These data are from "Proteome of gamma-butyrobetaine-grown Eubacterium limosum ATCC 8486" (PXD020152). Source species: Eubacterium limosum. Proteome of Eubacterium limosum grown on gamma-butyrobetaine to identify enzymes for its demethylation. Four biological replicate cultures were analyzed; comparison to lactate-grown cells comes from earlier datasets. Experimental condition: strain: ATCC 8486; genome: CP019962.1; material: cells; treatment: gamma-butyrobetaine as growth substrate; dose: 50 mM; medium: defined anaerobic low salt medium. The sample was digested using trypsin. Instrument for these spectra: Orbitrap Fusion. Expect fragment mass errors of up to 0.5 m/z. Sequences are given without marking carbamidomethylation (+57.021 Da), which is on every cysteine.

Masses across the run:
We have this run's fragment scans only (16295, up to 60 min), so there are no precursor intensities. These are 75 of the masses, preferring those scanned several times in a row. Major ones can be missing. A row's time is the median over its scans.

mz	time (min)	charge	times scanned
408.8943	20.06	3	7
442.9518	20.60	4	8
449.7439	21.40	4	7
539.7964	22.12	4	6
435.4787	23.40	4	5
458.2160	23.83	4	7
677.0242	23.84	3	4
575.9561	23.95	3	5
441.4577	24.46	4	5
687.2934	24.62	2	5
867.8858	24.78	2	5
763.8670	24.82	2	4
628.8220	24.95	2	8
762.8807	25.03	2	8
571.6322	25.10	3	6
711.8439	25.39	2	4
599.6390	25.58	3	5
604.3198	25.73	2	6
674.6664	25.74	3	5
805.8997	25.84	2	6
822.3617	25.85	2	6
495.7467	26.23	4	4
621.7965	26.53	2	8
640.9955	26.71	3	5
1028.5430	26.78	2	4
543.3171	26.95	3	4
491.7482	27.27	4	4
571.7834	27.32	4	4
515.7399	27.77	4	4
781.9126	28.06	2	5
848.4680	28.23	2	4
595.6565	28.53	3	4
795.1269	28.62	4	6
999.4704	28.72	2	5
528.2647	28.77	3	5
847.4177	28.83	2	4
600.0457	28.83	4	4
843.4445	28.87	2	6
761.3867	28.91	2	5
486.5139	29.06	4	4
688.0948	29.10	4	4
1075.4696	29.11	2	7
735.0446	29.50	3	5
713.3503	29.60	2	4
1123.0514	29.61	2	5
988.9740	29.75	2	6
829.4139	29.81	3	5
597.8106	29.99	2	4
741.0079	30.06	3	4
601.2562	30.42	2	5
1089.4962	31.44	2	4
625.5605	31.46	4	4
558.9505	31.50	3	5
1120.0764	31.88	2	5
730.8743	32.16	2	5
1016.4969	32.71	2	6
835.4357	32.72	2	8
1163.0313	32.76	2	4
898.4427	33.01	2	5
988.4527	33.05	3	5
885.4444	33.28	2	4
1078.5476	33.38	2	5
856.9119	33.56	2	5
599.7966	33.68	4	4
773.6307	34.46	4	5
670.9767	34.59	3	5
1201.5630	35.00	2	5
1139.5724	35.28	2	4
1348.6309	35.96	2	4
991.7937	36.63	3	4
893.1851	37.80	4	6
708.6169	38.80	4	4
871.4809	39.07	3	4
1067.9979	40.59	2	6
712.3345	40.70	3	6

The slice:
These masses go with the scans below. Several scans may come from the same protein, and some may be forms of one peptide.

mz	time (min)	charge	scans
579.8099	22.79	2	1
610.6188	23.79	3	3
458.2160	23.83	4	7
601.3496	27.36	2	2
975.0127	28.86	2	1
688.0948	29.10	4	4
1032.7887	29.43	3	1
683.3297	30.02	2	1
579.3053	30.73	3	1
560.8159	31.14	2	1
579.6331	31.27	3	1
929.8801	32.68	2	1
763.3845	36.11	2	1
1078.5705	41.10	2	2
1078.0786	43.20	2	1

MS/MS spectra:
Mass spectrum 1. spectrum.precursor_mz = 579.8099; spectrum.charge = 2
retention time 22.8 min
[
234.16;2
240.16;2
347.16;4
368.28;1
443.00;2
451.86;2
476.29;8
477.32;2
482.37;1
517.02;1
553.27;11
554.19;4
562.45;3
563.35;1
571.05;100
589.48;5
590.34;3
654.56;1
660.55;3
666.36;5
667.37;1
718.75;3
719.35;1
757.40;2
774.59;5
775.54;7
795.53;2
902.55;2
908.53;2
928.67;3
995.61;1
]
Peptide: QQQNALELSK
Probability: 99%
Protein: Cystathionine gamma-synthase (B2M23_08265, A0AAC9QTQ4)
Peak identities: 234.16 = y2, 240.16 = b2-NH3, 347.16 = y3, 451.86 = y8^2, 476.29 = y4, 477.32 = y4+i, 553.27 = b5-NH3, 554.19 = b5-NH3+i, 571.05 = precursor-H2O^2, 589.48 = y5, 660.55 = y6, 666.36 = b6-NH3, 667.37 = b6-NH3+i, 774.59 = y7, 795.53 = b7-NH3, 902.55 = y8, 908.53 = b8-NH3

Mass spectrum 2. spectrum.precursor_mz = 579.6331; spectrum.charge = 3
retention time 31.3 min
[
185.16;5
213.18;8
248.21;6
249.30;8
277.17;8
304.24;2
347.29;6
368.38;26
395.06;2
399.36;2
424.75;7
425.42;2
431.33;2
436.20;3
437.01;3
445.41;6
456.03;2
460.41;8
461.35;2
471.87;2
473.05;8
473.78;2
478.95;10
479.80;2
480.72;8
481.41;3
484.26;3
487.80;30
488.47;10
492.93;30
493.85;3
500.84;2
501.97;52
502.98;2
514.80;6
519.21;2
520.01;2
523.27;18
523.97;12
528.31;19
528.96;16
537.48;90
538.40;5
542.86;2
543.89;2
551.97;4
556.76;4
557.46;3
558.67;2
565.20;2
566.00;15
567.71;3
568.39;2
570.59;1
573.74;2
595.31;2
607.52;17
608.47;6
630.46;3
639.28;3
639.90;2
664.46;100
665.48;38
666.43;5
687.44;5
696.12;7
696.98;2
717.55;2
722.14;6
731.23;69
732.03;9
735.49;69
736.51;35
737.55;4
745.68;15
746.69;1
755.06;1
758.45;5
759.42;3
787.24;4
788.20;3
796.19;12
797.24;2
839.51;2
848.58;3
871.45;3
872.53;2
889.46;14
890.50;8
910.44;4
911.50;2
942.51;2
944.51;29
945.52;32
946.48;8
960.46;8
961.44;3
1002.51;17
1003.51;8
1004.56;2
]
Peptide: YLSGHN[Deamidated]DTLAGFLVTK
Probability: 95%
Protein: Cystathionine gamma-synthase (B2M23_08265, A0AAC9QTQ4)
Peak identities: 248.21 = y2, 249.30 = a2, 277.17 = b2, 347.29 = y3, 368.38 = y7^2, 445.41 = b8^2, 460.41 = y4, 461.35 = y4+i, 487.80 = y14^3, 492.93 = b9-H2O^2, 501.97 = b9^2, 523.97 = y10-H2O^2, 528.31 = b10-H2O^2, 537.48 = b10^2, 566.00 = b11^2, 607.52 = y5, 608.47 = y5+i, 664.46 = y6, 665.48 = y6+i, 731.23 = y14^2, 735.49 = y7, 736.51 = y7+i, 745.68 = b14^2, 796.19 = b15^2, 848.58 = y8, 871.45 = b8-H2O, 872.53 = b8-H2O+i, 889.46 = b8, 890.50 = b8+i, 1002.51 = b9, 1003.51 = b9+i

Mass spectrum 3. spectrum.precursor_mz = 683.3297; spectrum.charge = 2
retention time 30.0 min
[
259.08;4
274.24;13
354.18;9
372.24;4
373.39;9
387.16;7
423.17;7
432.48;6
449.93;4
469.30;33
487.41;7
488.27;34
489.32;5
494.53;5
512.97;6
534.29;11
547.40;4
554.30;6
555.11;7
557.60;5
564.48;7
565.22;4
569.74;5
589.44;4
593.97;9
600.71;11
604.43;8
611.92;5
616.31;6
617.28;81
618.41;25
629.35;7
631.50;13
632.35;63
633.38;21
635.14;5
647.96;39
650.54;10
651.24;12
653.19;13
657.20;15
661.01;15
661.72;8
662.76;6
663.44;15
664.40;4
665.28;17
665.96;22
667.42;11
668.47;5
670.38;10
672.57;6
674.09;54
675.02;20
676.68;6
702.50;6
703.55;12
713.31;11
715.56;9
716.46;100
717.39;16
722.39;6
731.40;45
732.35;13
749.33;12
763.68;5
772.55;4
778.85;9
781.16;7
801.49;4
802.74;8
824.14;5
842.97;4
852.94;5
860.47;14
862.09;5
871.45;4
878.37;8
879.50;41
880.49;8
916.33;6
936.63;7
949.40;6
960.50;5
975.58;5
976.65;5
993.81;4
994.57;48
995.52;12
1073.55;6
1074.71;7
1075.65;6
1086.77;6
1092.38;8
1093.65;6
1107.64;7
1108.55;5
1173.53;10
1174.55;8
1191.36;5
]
Peptide: not identified

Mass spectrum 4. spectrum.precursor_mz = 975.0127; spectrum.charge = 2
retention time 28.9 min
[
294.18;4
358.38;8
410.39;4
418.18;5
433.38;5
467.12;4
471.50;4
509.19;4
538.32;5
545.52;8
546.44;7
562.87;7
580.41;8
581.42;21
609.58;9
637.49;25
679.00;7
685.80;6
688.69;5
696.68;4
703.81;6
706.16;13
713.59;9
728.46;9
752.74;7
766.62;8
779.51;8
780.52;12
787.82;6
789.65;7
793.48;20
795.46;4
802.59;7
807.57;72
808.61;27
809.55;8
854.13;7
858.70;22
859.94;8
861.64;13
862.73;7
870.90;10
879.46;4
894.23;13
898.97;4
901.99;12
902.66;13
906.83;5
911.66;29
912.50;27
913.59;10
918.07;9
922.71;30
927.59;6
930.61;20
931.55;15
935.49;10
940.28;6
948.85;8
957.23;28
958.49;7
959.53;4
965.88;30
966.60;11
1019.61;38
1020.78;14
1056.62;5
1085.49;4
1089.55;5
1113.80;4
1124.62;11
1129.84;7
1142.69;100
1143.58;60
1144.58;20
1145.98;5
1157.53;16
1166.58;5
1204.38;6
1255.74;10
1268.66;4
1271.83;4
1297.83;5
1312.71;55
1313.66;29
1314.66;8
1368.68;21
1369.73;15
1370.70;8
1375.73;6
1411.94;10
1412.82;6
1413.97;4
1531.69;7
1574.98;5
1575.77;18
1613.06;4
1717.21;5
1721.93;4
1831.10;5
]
Peptide: KVFYVGLPDHPDYALSK
Probability: 99%
Protein: Cystathionine gamma-synthase (B2M23_08265, A0AAC9QTQ4)
Peak identities: 358.38 = b3-NH3, 538.32 = b4, 581.42 = y5, 637.49 = b5, 789.65 = b7-H2O, 793.48 = y7, 807.57 = b7, 808.61 = b7+i, 858.70 = b15^2, 861.64 = y15^2, 901.99 = b16^2 or y16-H2O^2, 930.61 = y8, 931.55 = y8+i, 1019.61 = b9, 1020.78 = b9+i, 1124.62 = y10-H2O, 1142.69 = y10, 1143.58 = y10+i, 1255.74 = y11, 1312.71 = y12, 1313.66 = y12+i, 1368.68 = b12, 1369.73 = b12+i, 1411.94 = y13, 1412.82 = y13+i, 1721.93 = y15

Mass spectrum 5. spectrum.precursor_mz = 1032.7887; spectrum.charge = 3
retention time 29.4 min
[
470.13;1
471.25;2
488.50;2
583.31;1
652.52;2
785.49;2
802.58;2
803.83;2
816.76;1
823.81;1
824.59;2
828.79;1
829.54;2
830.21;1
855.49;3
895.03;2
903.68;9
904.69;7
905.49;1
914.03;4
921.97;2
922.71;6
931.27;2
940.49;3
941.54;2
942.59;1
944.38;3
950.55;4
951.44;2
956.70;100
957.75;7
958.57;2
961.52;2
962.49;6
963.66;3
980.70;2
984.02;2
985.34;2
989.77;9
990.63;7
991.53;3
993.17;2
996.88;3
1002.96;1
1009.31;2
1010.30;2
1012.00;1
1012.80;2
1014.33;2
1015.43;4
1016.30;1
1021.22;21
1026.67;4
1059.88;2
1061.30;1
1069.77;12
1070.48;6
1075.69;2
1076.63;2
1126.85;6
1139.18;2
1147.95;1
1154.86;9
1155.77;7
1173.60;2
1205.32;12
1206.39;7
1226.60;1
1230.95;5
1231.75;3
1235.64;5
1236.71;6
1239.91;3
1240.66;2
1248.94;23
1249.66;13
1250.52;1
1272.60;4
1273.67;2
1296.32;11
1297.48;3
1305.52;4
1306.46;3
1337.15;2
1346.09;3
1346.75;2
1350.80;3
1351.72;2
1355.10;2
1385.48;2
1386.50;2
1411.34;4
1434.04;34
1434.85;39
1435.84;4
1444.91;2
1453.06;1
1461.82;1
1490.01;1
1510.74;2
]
Peptide: unidentified

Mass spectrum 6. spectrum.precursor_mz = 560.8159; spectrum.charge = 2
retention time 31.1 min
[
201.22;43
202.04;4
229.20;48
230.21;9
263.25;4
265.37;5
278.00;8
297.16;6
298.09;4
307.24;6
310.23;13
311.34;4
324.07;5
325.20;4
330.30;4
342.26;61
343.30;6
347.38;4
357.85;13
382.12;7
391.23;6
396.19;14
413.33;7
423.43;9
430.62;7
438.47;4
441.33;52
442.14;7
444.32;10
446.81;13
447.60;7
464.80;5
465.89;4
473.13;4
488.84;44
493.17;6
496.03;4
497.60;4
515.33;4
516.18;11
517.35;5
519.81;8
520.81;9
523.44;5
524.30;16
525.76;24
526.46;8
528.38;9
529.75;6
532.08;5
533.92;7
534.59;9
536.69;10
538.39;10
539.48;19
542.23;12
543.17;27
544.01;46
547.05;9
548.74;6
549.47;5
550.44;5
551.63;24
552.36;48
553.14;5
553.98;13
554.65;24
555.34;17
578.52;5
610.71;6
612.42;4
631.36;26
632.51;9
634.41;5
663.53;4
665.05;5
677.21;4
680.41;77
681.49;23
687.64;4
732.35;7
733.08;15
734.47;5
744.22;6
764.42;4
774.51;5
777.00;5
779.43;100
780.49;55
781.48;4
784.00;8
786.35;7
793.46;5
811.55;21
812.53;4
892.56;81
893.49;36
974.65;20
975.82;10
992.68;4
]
Peptide: DLLVQEIYK
Probability: 99%
Protein: HTH tetR-type domain-containing protein (B2M23_20625, A0AAC9QXY5)
Peak identities: 201.22 = a2, 229.20 = b2, 310.23 = y2, 342.26 = b3, 413.33 = a4, 423.43 = y3 or b4-H2O, 441.33 = b4, 442.14 = b4+i, 446.81 = y7^2, 552.36 = y4, 680.41 = y5, 681.49 = y5+i, 779.43 = y6, 780.49 = y6+i, 793.46 = b7-H2O, 811.55 = b7, 812.53 = b7+i, 892.56 = y7, 893.49 = y7+i, 974.65 = b8, 975.82 = b8+i

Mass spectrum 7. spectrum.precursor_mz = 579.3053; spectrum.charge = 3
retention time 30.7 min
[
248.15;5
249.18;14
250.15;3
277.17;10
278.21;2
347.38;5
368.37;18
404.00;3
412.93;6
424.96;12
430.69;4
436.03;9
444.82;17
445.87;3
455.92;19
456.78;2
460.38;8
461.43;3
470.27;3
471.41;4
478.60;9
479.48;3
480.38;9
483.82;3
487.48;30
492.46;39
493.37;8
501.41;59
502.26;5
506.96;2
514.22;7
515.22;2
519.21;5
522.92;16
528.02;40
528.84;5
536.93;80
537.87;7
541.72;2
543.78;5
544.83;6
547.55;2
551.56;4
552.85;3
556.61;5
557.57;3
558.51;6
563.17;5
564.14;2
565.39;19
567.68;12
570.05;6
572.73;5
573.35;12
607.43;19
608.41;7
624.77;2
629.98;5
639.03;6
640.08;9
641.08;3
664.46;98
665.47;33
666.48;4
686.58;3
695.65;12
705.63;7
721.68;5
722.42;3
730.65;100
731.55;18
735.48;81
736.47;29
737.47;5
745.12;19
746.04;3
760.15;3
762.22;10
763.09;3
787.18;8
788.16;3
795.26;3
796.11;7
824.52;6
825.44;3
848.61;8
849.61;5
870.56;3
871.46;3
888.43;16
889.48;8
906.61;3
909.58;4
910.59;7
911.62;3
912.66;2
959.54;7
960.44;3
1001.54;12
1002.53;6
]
Against scan 2, this peptide measures about 0.98 Da lighter. The peaks in common include that scan's y2, y4, y5, y6, y7, y7^2, y8 and y14^3.
Peptide: YLSGHNDTLAGFLVTK
Probability: 99%
Protein: Cystathionine gamma-synthase (B2M23_08265, A0AAC9QTQ4)
Peak identities: 248.15 = y2, 249.18 = a2, 277.17 = b2, 368.37 = y7^2, 424.96 = y8^2, 444.82 = b8^2, 460.38 = y4, 461.43 = y4+i, 487.48 = y14^3, 492.46 = b9-H2O^2, 501.41 = b9^2, 528.02 = b10-H2O^2, 536.93 = b10^2, 565.39 = b11^2, 573.35 = precursor-H2O^3, 607.43 = y5, 608.41 = y5+i, 664.46 = y6, 665.47 = y6+i, 695.65 = b13^2, 730.65 = y14^2, 735.48 = y7, 736.47 = y7+i, 745.12 = b14^2, 787.18 = y15^2, 848.61 = y8, 849.61 = y8+i, 888.43 = b8, 889.48 = b8+i, 1001.54 = b9, 1002.53 = b9+i

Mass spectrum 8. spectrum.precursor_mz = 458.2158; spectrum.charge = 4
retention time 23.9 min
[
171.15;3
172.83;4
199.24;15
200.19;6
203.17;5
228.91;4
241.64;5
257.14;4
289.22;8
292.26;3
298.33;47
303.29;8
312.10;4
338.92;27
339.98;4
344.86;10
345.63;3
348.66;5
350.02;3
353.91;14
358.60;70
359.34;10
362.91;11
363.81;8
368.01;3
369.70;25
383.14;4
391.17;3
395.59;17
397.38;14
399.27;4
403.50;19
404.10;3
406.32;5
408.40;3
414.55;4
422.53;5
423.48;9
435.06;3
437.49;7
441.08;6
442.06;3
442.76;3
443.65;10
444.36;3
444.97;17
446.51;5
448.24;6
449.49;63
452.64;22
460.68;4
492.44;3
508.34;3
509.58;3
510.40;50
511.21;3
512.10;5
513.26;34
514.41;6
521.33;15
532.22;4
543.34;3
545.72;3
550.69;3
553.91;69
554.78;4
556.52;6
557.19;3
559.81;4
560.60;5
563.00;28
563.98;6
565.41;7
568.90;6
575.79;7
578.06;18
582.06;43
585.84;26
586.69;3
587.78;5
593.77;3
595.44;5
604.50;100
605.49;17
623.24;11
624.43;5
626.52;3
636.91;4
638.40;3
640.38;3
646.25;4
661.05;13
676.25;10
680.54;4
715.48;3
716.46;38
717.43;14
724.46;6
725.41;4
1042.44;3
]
Peptide: SGDHIITSDDLYGGSHR
Probability: 99%
Protein: Cystathionine gamma-synthase (B2M23_08265, A0AAC9QTQ4)
Peak identities: 199.24 = b4^2, 338.92 = y6^2, 362.91 = b7^2, 369.70 = y10^3, 395.59 = y7^2, 397.38 = b4 or b8-H2O^2, 399.27 = y3, 403.50 = y11^3, 510.40 = b5 or y9^2, 513.26 = y5, 514.41 = y5+i, 521.33 = b10^2, 553.91 = y10^2, 563.00 = y15^3, 578.06 = b11^2, 582.06 = y16^3, 604.50 = y11^2, 623.24 = b6, 624.43 = b6+i, 661.05 = y12^2, 676.25 = y6, 716.46 = b14^2, 724.46 = b7

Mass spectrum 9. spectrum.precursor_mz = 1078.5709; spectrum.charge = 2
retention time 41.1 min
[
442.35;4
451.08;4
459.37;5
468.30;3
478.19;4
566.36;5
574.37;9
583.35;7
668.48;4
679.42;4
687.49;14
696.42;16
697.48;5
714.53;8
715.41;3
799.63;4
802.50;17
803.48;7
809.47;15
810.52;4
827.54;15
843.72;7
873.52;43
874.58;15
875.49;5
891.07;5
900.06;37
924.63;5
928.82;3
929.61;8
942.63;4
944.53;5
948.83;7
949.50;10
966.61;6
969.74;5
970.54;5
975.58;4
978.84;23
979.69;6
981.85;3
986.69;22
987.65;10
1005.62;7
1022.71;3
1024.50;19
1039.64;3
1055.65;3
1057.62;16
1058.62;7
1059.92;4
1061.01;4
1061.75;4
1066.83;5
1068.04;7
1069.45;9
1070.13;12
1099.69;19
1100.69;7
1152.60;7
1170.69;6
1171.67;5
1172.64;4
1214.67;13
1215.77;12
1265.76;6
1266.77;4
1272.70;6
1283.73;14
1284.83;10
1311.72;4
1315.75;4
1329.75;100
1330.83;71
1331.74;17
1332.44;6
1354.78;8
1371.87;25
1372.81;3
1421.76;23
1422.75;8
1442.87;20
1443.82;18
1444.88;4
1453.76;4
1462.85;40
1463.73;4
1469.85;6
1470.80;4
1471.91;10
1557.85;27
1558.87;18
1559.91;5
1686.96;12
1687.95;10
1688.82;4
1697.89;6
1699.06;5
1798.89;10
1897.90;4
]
Peptide: LSVGLEDIN[Deamidated]DLIADLDQALK
Probability: 99%
Protein: Cystathionine gamma-synthase (B2M23_08265, A0AAC9QTQ4)
Peak identities: 459.37 = y4, 574.37 = y5, 687.49 = y6, 696.42 = b7-H2O, 697.48 = b7-H2O+i, 714.53 = b7, 715.41 = b7+i, 802.50 = y7, 803.48 = y7+i, 809.47 = b8-H2O, 827.54 = b8, 873.52 = y8, 874.58 = y8+i, 924.63 = b9-H2O, 942.63 = b9, 978.84 = y18^2, 986.69 = y9, 987.65 = y9+i, 1039.64 = b10-H2O, 1057.62 = b10, 1058.62 = b10+i, 1069.45 = precursor-H2O^2, 1099.69 = y10, 1100.69 = y10+i, 1152.60 = b11-H2O, 1170.69 = b11, 1171.67 = b11+i, 1214.67 = y11, 1215.77 = y11+i, 1265.76 = b12-H2O, 1283.73 = b12, 1284.83 = b12+i, 1311.72 = y12-H2O, 1329.75 = y12, 1330.83 = y12+i, 1354.78 = b13, 1442.87 = y13, 1443.82 = y13+i, 1469.85 = b14, 1470.80 = b14+i, 1557.85 = y14, 1558.87 = y14+i, 1686.96 = y15, 1687.95 = y15+i, 1697.89 = b16, 1699.06 = b16+i

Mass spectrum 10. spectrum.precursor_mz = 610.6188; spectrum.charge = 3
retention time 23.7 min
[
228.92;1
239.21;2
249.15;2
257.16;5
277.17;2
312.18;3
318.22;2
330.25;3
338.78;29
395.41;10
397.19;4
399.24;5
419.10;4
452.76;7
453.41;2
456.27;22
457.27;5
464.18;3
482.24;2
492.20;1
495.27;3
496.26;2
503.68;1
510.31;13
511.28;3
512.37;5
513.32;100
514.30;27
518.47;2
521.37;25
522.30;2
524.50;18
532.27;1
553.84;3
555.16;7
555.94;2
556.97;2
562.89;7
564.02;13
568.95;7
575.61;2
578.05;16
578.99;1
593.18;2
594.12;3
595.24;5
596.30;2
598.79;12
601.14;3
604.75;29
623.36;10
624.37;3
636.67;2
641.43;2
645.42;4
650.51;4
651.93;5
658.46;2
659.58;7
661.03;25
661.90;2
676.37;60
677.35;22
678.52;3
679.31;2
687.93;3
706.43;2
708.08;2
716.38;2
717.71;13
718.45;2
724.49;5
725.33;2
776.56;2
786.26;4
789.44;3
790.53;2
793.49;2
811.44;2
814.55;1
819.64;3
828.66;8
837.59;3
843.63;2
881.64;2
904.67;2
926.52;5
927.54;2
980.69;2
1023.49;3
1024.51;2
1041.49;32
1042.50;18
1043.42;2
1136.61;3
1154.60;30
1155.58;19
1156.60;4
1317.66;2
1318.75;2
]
The same neutral mass as scan 8, in a different charge state and at about the same time. Recurring here: that scan's b11^2, y3, y5, y6, y6^2, y7^2, y10^2 and y12^2.
Peptide: SGDHIITSDDLYGGSHR
Probability: 99%
Protein: Cystathionine gamma-synthase (B2M23_08265, A0AAC9QTQ4)
Peak identities: 257.16 = y5^2, 312.18 = y2, 338.78 = y6^2, 395.41 = y7^2, 397.19 = b4, 399.24 = y3, 452.76 = y8^2, 456.27 = y4, 457.27 = y4+i, 495.27 = y5-H2O, 510.31 = b5 or y9^2, 513.32 = y5, 514.30 = y5+i, 521.37 = b10^2, 524.50 = y14^3, 553.84 = y10^2, 578.05 = b11^2, 623.36 = b6, 624.37 = b6+i, 661.03 = y12^2, 676.37 = y6, 677.35 = y6+i, 687.93 = b13^2, 717.71 = y13^2, 724.49 = b7, 725.33 = b7+i, 789.44 = y7, 790.53 = y7+i, 811.44 = b8, 828.66 = b16^2, 843.63 = y15^2, 926.52 = b9, 927.54 = b9+i, 1023.49 = b10-H2O, 1024.51 = b10-H2O+i, 1041.49 = b10, 1042.50 = b10+i, 1136.61 = b11-H2O, 1154.60 = b11, 1155.58 = b11+i, 1317.66 = b12, 1318.75 = b12+i

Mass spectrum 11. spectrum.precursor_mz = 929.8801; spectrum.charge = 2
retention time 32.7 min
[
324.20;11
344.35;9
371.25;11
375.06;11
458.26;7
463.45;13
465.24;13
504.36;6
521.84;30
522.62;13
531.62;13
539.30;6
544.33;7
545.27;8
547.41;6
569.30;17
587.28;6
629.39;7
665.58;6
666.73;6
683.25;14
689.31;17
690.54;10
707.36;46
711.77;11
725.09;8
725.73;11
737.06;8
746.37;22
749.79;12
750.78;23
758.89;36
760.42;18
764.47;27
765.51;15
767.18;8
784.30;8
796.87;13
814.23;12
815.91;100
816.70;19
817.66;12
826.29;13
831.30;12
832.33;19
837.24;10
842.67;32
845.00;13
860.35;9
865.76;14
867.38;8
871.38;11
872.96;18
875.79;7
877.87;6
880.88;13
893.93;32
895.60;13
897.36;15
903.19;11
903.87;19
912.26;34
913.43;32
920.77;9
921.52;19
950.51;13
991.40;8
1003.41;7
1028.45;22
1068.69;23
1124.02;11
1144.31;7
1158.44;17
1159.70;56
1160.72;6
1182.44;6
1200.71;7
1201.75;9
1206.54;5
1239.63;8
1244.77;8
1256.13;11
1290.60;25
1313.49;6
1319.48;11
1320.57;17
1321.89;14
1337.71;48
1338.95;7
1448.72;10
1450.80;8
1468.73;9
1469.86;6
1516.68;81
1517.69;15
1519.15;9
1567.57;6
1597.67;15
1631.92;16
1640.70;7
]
Peptide: DINPEMMDEYVMEDK
Probability: 99%
Protein: Uncharacterized protein (B2M23_10165, A0AAC9QUF8)
Peak identities: 504.36 = y4-H2O, 569.30 = b5, 683.25 = b6-NH3, 758.89 = y12^2, 784.30 = y6, 815.91 = y13^2, 831.30 = b7, 913.43 = y7, 1028.45 = y8, 1159.70 = y9, 1160.72 = y9+i, 1290.60 = y10, 1320.57 = b11-NH3, 1337.71 = b11, 1468.73 = b12, 1469.86 = b12+i, 1516.68 = y12, 1517.69 = y12+i, 1597.67 = b13

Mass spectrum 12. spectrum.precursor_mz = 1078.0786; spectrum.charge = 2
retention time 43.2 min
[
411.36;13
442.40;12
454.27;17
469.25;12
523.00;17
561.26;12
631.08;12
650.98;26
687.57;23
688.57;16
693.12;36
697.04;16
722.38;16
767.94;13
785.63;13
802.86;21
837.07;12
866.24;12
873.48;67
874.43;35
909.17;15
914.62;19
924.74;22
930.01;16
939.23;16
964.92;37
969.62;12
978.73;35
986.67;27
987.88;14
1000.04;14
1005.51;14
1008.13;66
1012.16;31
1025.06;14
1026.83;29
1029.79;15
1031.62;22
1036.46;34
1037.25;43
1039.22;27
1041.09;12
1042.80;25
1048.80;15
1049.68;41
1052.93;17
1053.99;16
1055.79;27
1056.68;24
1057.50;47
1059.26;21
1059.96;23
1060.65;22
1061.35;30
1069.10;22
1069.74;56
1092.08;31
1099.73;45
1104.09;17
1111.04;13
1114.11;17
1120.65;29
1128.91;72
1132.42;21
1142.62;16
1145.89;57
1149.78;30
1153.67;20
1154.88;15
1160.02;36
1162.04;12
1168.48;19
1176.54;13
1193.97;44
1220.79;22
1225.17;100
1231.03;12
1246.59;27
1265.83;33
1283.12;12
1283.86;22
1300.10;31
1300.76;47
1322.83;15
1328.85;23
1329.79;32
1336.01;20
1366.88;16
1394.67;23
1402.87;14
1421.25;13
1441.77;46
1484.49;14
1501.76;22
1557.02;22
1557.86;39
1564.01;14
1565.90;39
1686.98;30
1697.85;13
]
Against scan 9, this peptide measures about 0.98 Da lighter. Shared peaks include that scan's y6, y8, y9 and y10.
Peptide: LSVGLEDINDLIADLDQALK
Probability: 90%
Protein: Cystathionine gamma-synthase (B2M23_08265, A0AAC9QTQ4)
Peak identities: 442.40 = a5 or y4-NH3, 687.57 = y6, 873.48 = y8, 874.43 = y8+i, 986.67 = y9, 1069.10 = precursor-H2O^2, 1099.73 = y10, 1328.85 = y12, 1441.77 = y13

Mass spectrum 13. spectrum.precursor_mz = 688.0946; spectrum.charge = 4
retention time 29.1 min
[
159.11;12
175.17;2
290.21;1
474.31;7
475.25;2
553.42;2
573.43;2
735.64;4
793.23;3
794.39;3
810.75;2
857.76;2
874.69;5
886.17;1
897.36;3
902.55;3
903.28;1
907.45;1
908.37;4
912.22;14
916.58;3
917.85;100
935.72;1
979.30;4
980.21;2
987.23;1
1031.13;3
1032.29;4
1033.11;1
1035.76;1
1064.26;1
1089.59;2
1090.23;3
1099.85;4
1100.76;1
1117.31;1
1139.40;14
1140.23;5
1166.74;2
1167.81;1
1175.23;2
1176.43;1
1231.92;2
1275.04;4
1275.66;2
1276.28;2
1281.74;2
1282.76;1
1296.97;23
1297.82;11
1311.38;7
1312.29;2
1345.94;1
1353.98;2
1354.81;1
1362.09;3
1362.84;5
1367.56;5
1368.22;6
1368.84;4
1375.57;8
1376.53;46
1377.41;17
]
Peptide: unknown

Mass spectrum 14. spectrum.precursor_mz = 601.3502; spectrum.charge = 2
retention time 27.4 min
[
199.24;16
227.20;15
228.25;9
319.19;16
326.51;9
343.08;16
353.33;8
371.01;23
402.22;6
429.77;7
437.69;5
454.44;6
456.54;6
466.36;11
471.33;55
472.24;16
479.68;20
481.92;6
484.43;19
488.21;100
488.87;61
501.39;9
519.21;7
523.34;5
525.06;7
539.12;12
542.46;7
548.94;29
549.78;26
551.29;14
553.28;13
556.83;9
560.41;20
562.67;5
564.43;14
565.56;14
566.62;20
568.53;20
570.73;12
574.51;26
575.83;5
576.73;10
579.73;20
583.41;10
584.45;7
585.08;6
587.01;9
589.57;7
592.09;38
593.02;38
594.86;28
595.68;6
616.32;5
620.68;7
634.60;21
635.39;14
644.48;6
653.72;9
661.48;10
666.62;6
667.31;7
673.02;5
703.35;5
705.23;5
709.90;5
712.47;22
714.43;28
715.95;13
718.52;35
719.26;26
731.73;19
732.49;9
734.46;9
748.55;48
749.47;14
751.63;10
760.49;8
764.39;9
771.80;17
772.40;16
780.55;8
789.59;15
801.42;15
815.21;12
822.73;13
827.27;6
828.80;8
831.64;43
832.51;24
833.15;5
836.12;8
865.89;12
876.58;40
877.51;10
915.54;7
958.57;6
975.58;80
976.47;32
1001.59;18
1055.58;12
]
Peptide: LIVQNYPNLK
Probability: 99%
Protein: HTH tetR-type domain-containing protein (B2M23_20625, A0AAC9QXY5)
Peak identities: 199.24 = a2, 227.20 = b2, 326.51 = b3, 471.33 = y4, 472.24 = y4+i, 488.21 = y8^2, 568.53 = b5, 592.09 = precursor-H2O^2, 634.60 = y5, 714.43 = b6-NH3, 748.55 = y6, 749.47 = y6+i, 876.58 = y7, 877.51 = y7+i, 958.57 = y8-NH3, 975.58 = y8, 976.47 = y8+i, 1055.58 = b9

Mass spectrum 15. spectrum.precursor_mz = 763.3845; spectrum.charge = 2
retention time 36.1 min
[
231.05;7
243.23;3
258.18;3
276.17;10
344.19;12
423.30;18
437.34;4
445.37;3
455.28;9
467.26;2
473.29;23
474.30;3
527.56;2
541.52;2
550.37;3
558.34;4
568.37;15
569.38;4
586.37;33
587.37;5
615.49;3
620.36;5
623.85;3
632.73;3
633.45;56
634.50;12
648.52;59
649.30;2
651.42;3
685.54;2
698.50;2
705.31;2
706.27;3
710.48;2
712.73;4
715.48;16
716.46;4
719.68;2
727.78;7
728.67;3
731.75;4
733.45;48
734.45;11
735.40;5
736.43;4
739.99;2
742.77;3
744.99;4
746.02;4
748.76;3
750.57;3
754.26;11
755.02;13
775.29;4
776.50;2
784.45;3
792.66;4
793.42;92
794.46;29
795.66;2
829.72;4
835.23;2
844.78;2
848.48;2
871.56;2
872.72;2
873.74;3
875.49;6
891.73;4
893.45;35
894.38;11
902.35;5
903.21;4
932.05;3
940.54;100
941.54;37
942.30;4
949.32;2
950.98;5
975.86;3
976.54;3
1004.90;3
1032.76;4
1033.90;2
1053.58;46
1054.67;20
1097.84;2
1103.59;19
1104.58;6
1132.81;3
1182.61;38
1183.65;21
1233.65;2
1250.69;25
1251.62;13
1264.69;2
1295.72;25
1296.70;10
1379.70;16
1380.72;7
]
Peptide: TEIELFCPLFEK
Probability: 99%
Protein: Uncharacterized protein (B2M23_10165, A0AAC9QUF8)
Peak identities: 231.05 = b2, 258.18 = y2-H2O, 276.17 = y2, 344.19 = b3, 423.30 = y3, 445.37 = a4, 455.28 = b4-H2O, 473.29 = b4, 474.30 = b4+i, 558.34 = a5, 568.37 = b5-H2O, 586.37 = b5, 587.37 = b5+i, 615.49 = y5-H2O, 633.45 = y5, 634.50 = y5+i, 648.52 = y10^2, 715.48 = b6-H2O, 716.46 = b6-H2O+i, 733.45 = b6, 734.45 = b6+i, 754.26 = precursor-H2O^2, 793.42 = y6, 794.46 = y6+i, 875.49 = b7-H2O, 893.45 = b7, 894.38 = b7+i, 940.54 = y7, 941.54 = y7+i, 1053.58 = y8, 1054.67 = y8+i, 1103.59 = b9, 1104.58 = b9+i, 1182.61 = y9, 1183.65 = y9+i, 1250.69 = b10, 1251.62 = b10+i, 1295.72 = y10, 1296.70 = y10+i, 1379.70 = b11, 1380.72 = b11+i

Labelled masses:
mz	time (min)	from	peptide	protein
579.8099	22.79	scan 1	QQQNALELSK	Cystathionine gamma-synthase (A0AAC9QTQ4)
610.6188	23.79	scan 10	SGDHIITSDDLYGGSHR	Cystathionine gamma-synthase (A0AAC9QTQ4)
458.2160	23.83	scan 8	SGDHIITSDDLYGGSHR	Cystathionine gamma-synthase (A0AAC9QTQ4)
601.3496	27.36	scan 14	LIVQNYPNLK	HTH tetR-type domain-containing protein (A0AAC9QXY5)
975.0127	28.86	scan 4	KVFYVGLPDHPDYALSK	Cystathionine gamma-synthase (A0AAC9QTQ4)
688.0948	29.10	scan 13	unknown	-
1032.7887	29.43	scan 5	unknown	-
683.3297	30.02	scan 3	unknown	-
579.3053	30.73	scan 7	YLSGHNDTLAGFLVTK	Cystathionine gamma-synthase (A0AAC9QTQ4)
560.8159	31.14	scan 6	DLLVQEIYK	HTH tetR-type domain-containing protein (A0AAC9QXY5)
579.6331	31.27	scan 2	YLSGHN[Deamidated]DTLAGFLVTK	Cystathionine gamma-synthase (A0AAC9QTQ4)
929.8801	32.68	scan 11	DINPEMMDEYVMEDK	Uncharacterized protein (A0AAC9QUF8)
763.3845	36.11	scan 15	TEIELFCPLFEK	Uncharacterized protein (A0AAC9QUF8)
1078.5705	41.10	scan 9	LSVGLEDIN[Deamidated]DLIADLDQALK	Cystathionine gamma-synthase (A0AAC9QTQ4)
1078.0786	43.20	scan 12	LSVGLEDINDLIADLDQALK	Cystathionine gamma-synthase (A0AAC9QTQ4)

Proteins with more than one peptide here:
- Scans 1, 2, 4, 7, 8, 9, 10 and 12: 5 peptides of Cystathionine gamma-synthase (B2M23_08265, A0AAC9QTQ4). These scans cover residues 87-103, 196-211, 252-261, 271-287 and 358-377 of its 377 residues.
- Scans 6 and 14: 2 peptides of HTH tetR-type domain-containing protein (B2M23_20625, A0AAC9QXY5). These scans cover residues 53-61 and 70-79 of its 216 residues.
- Scans 11 and 15: 2 peptides of Uncharacterized protein (B2M23_10165, A0AAC9QUF8). These scans cover residues 44-58 and 70-81 of its 96 residues.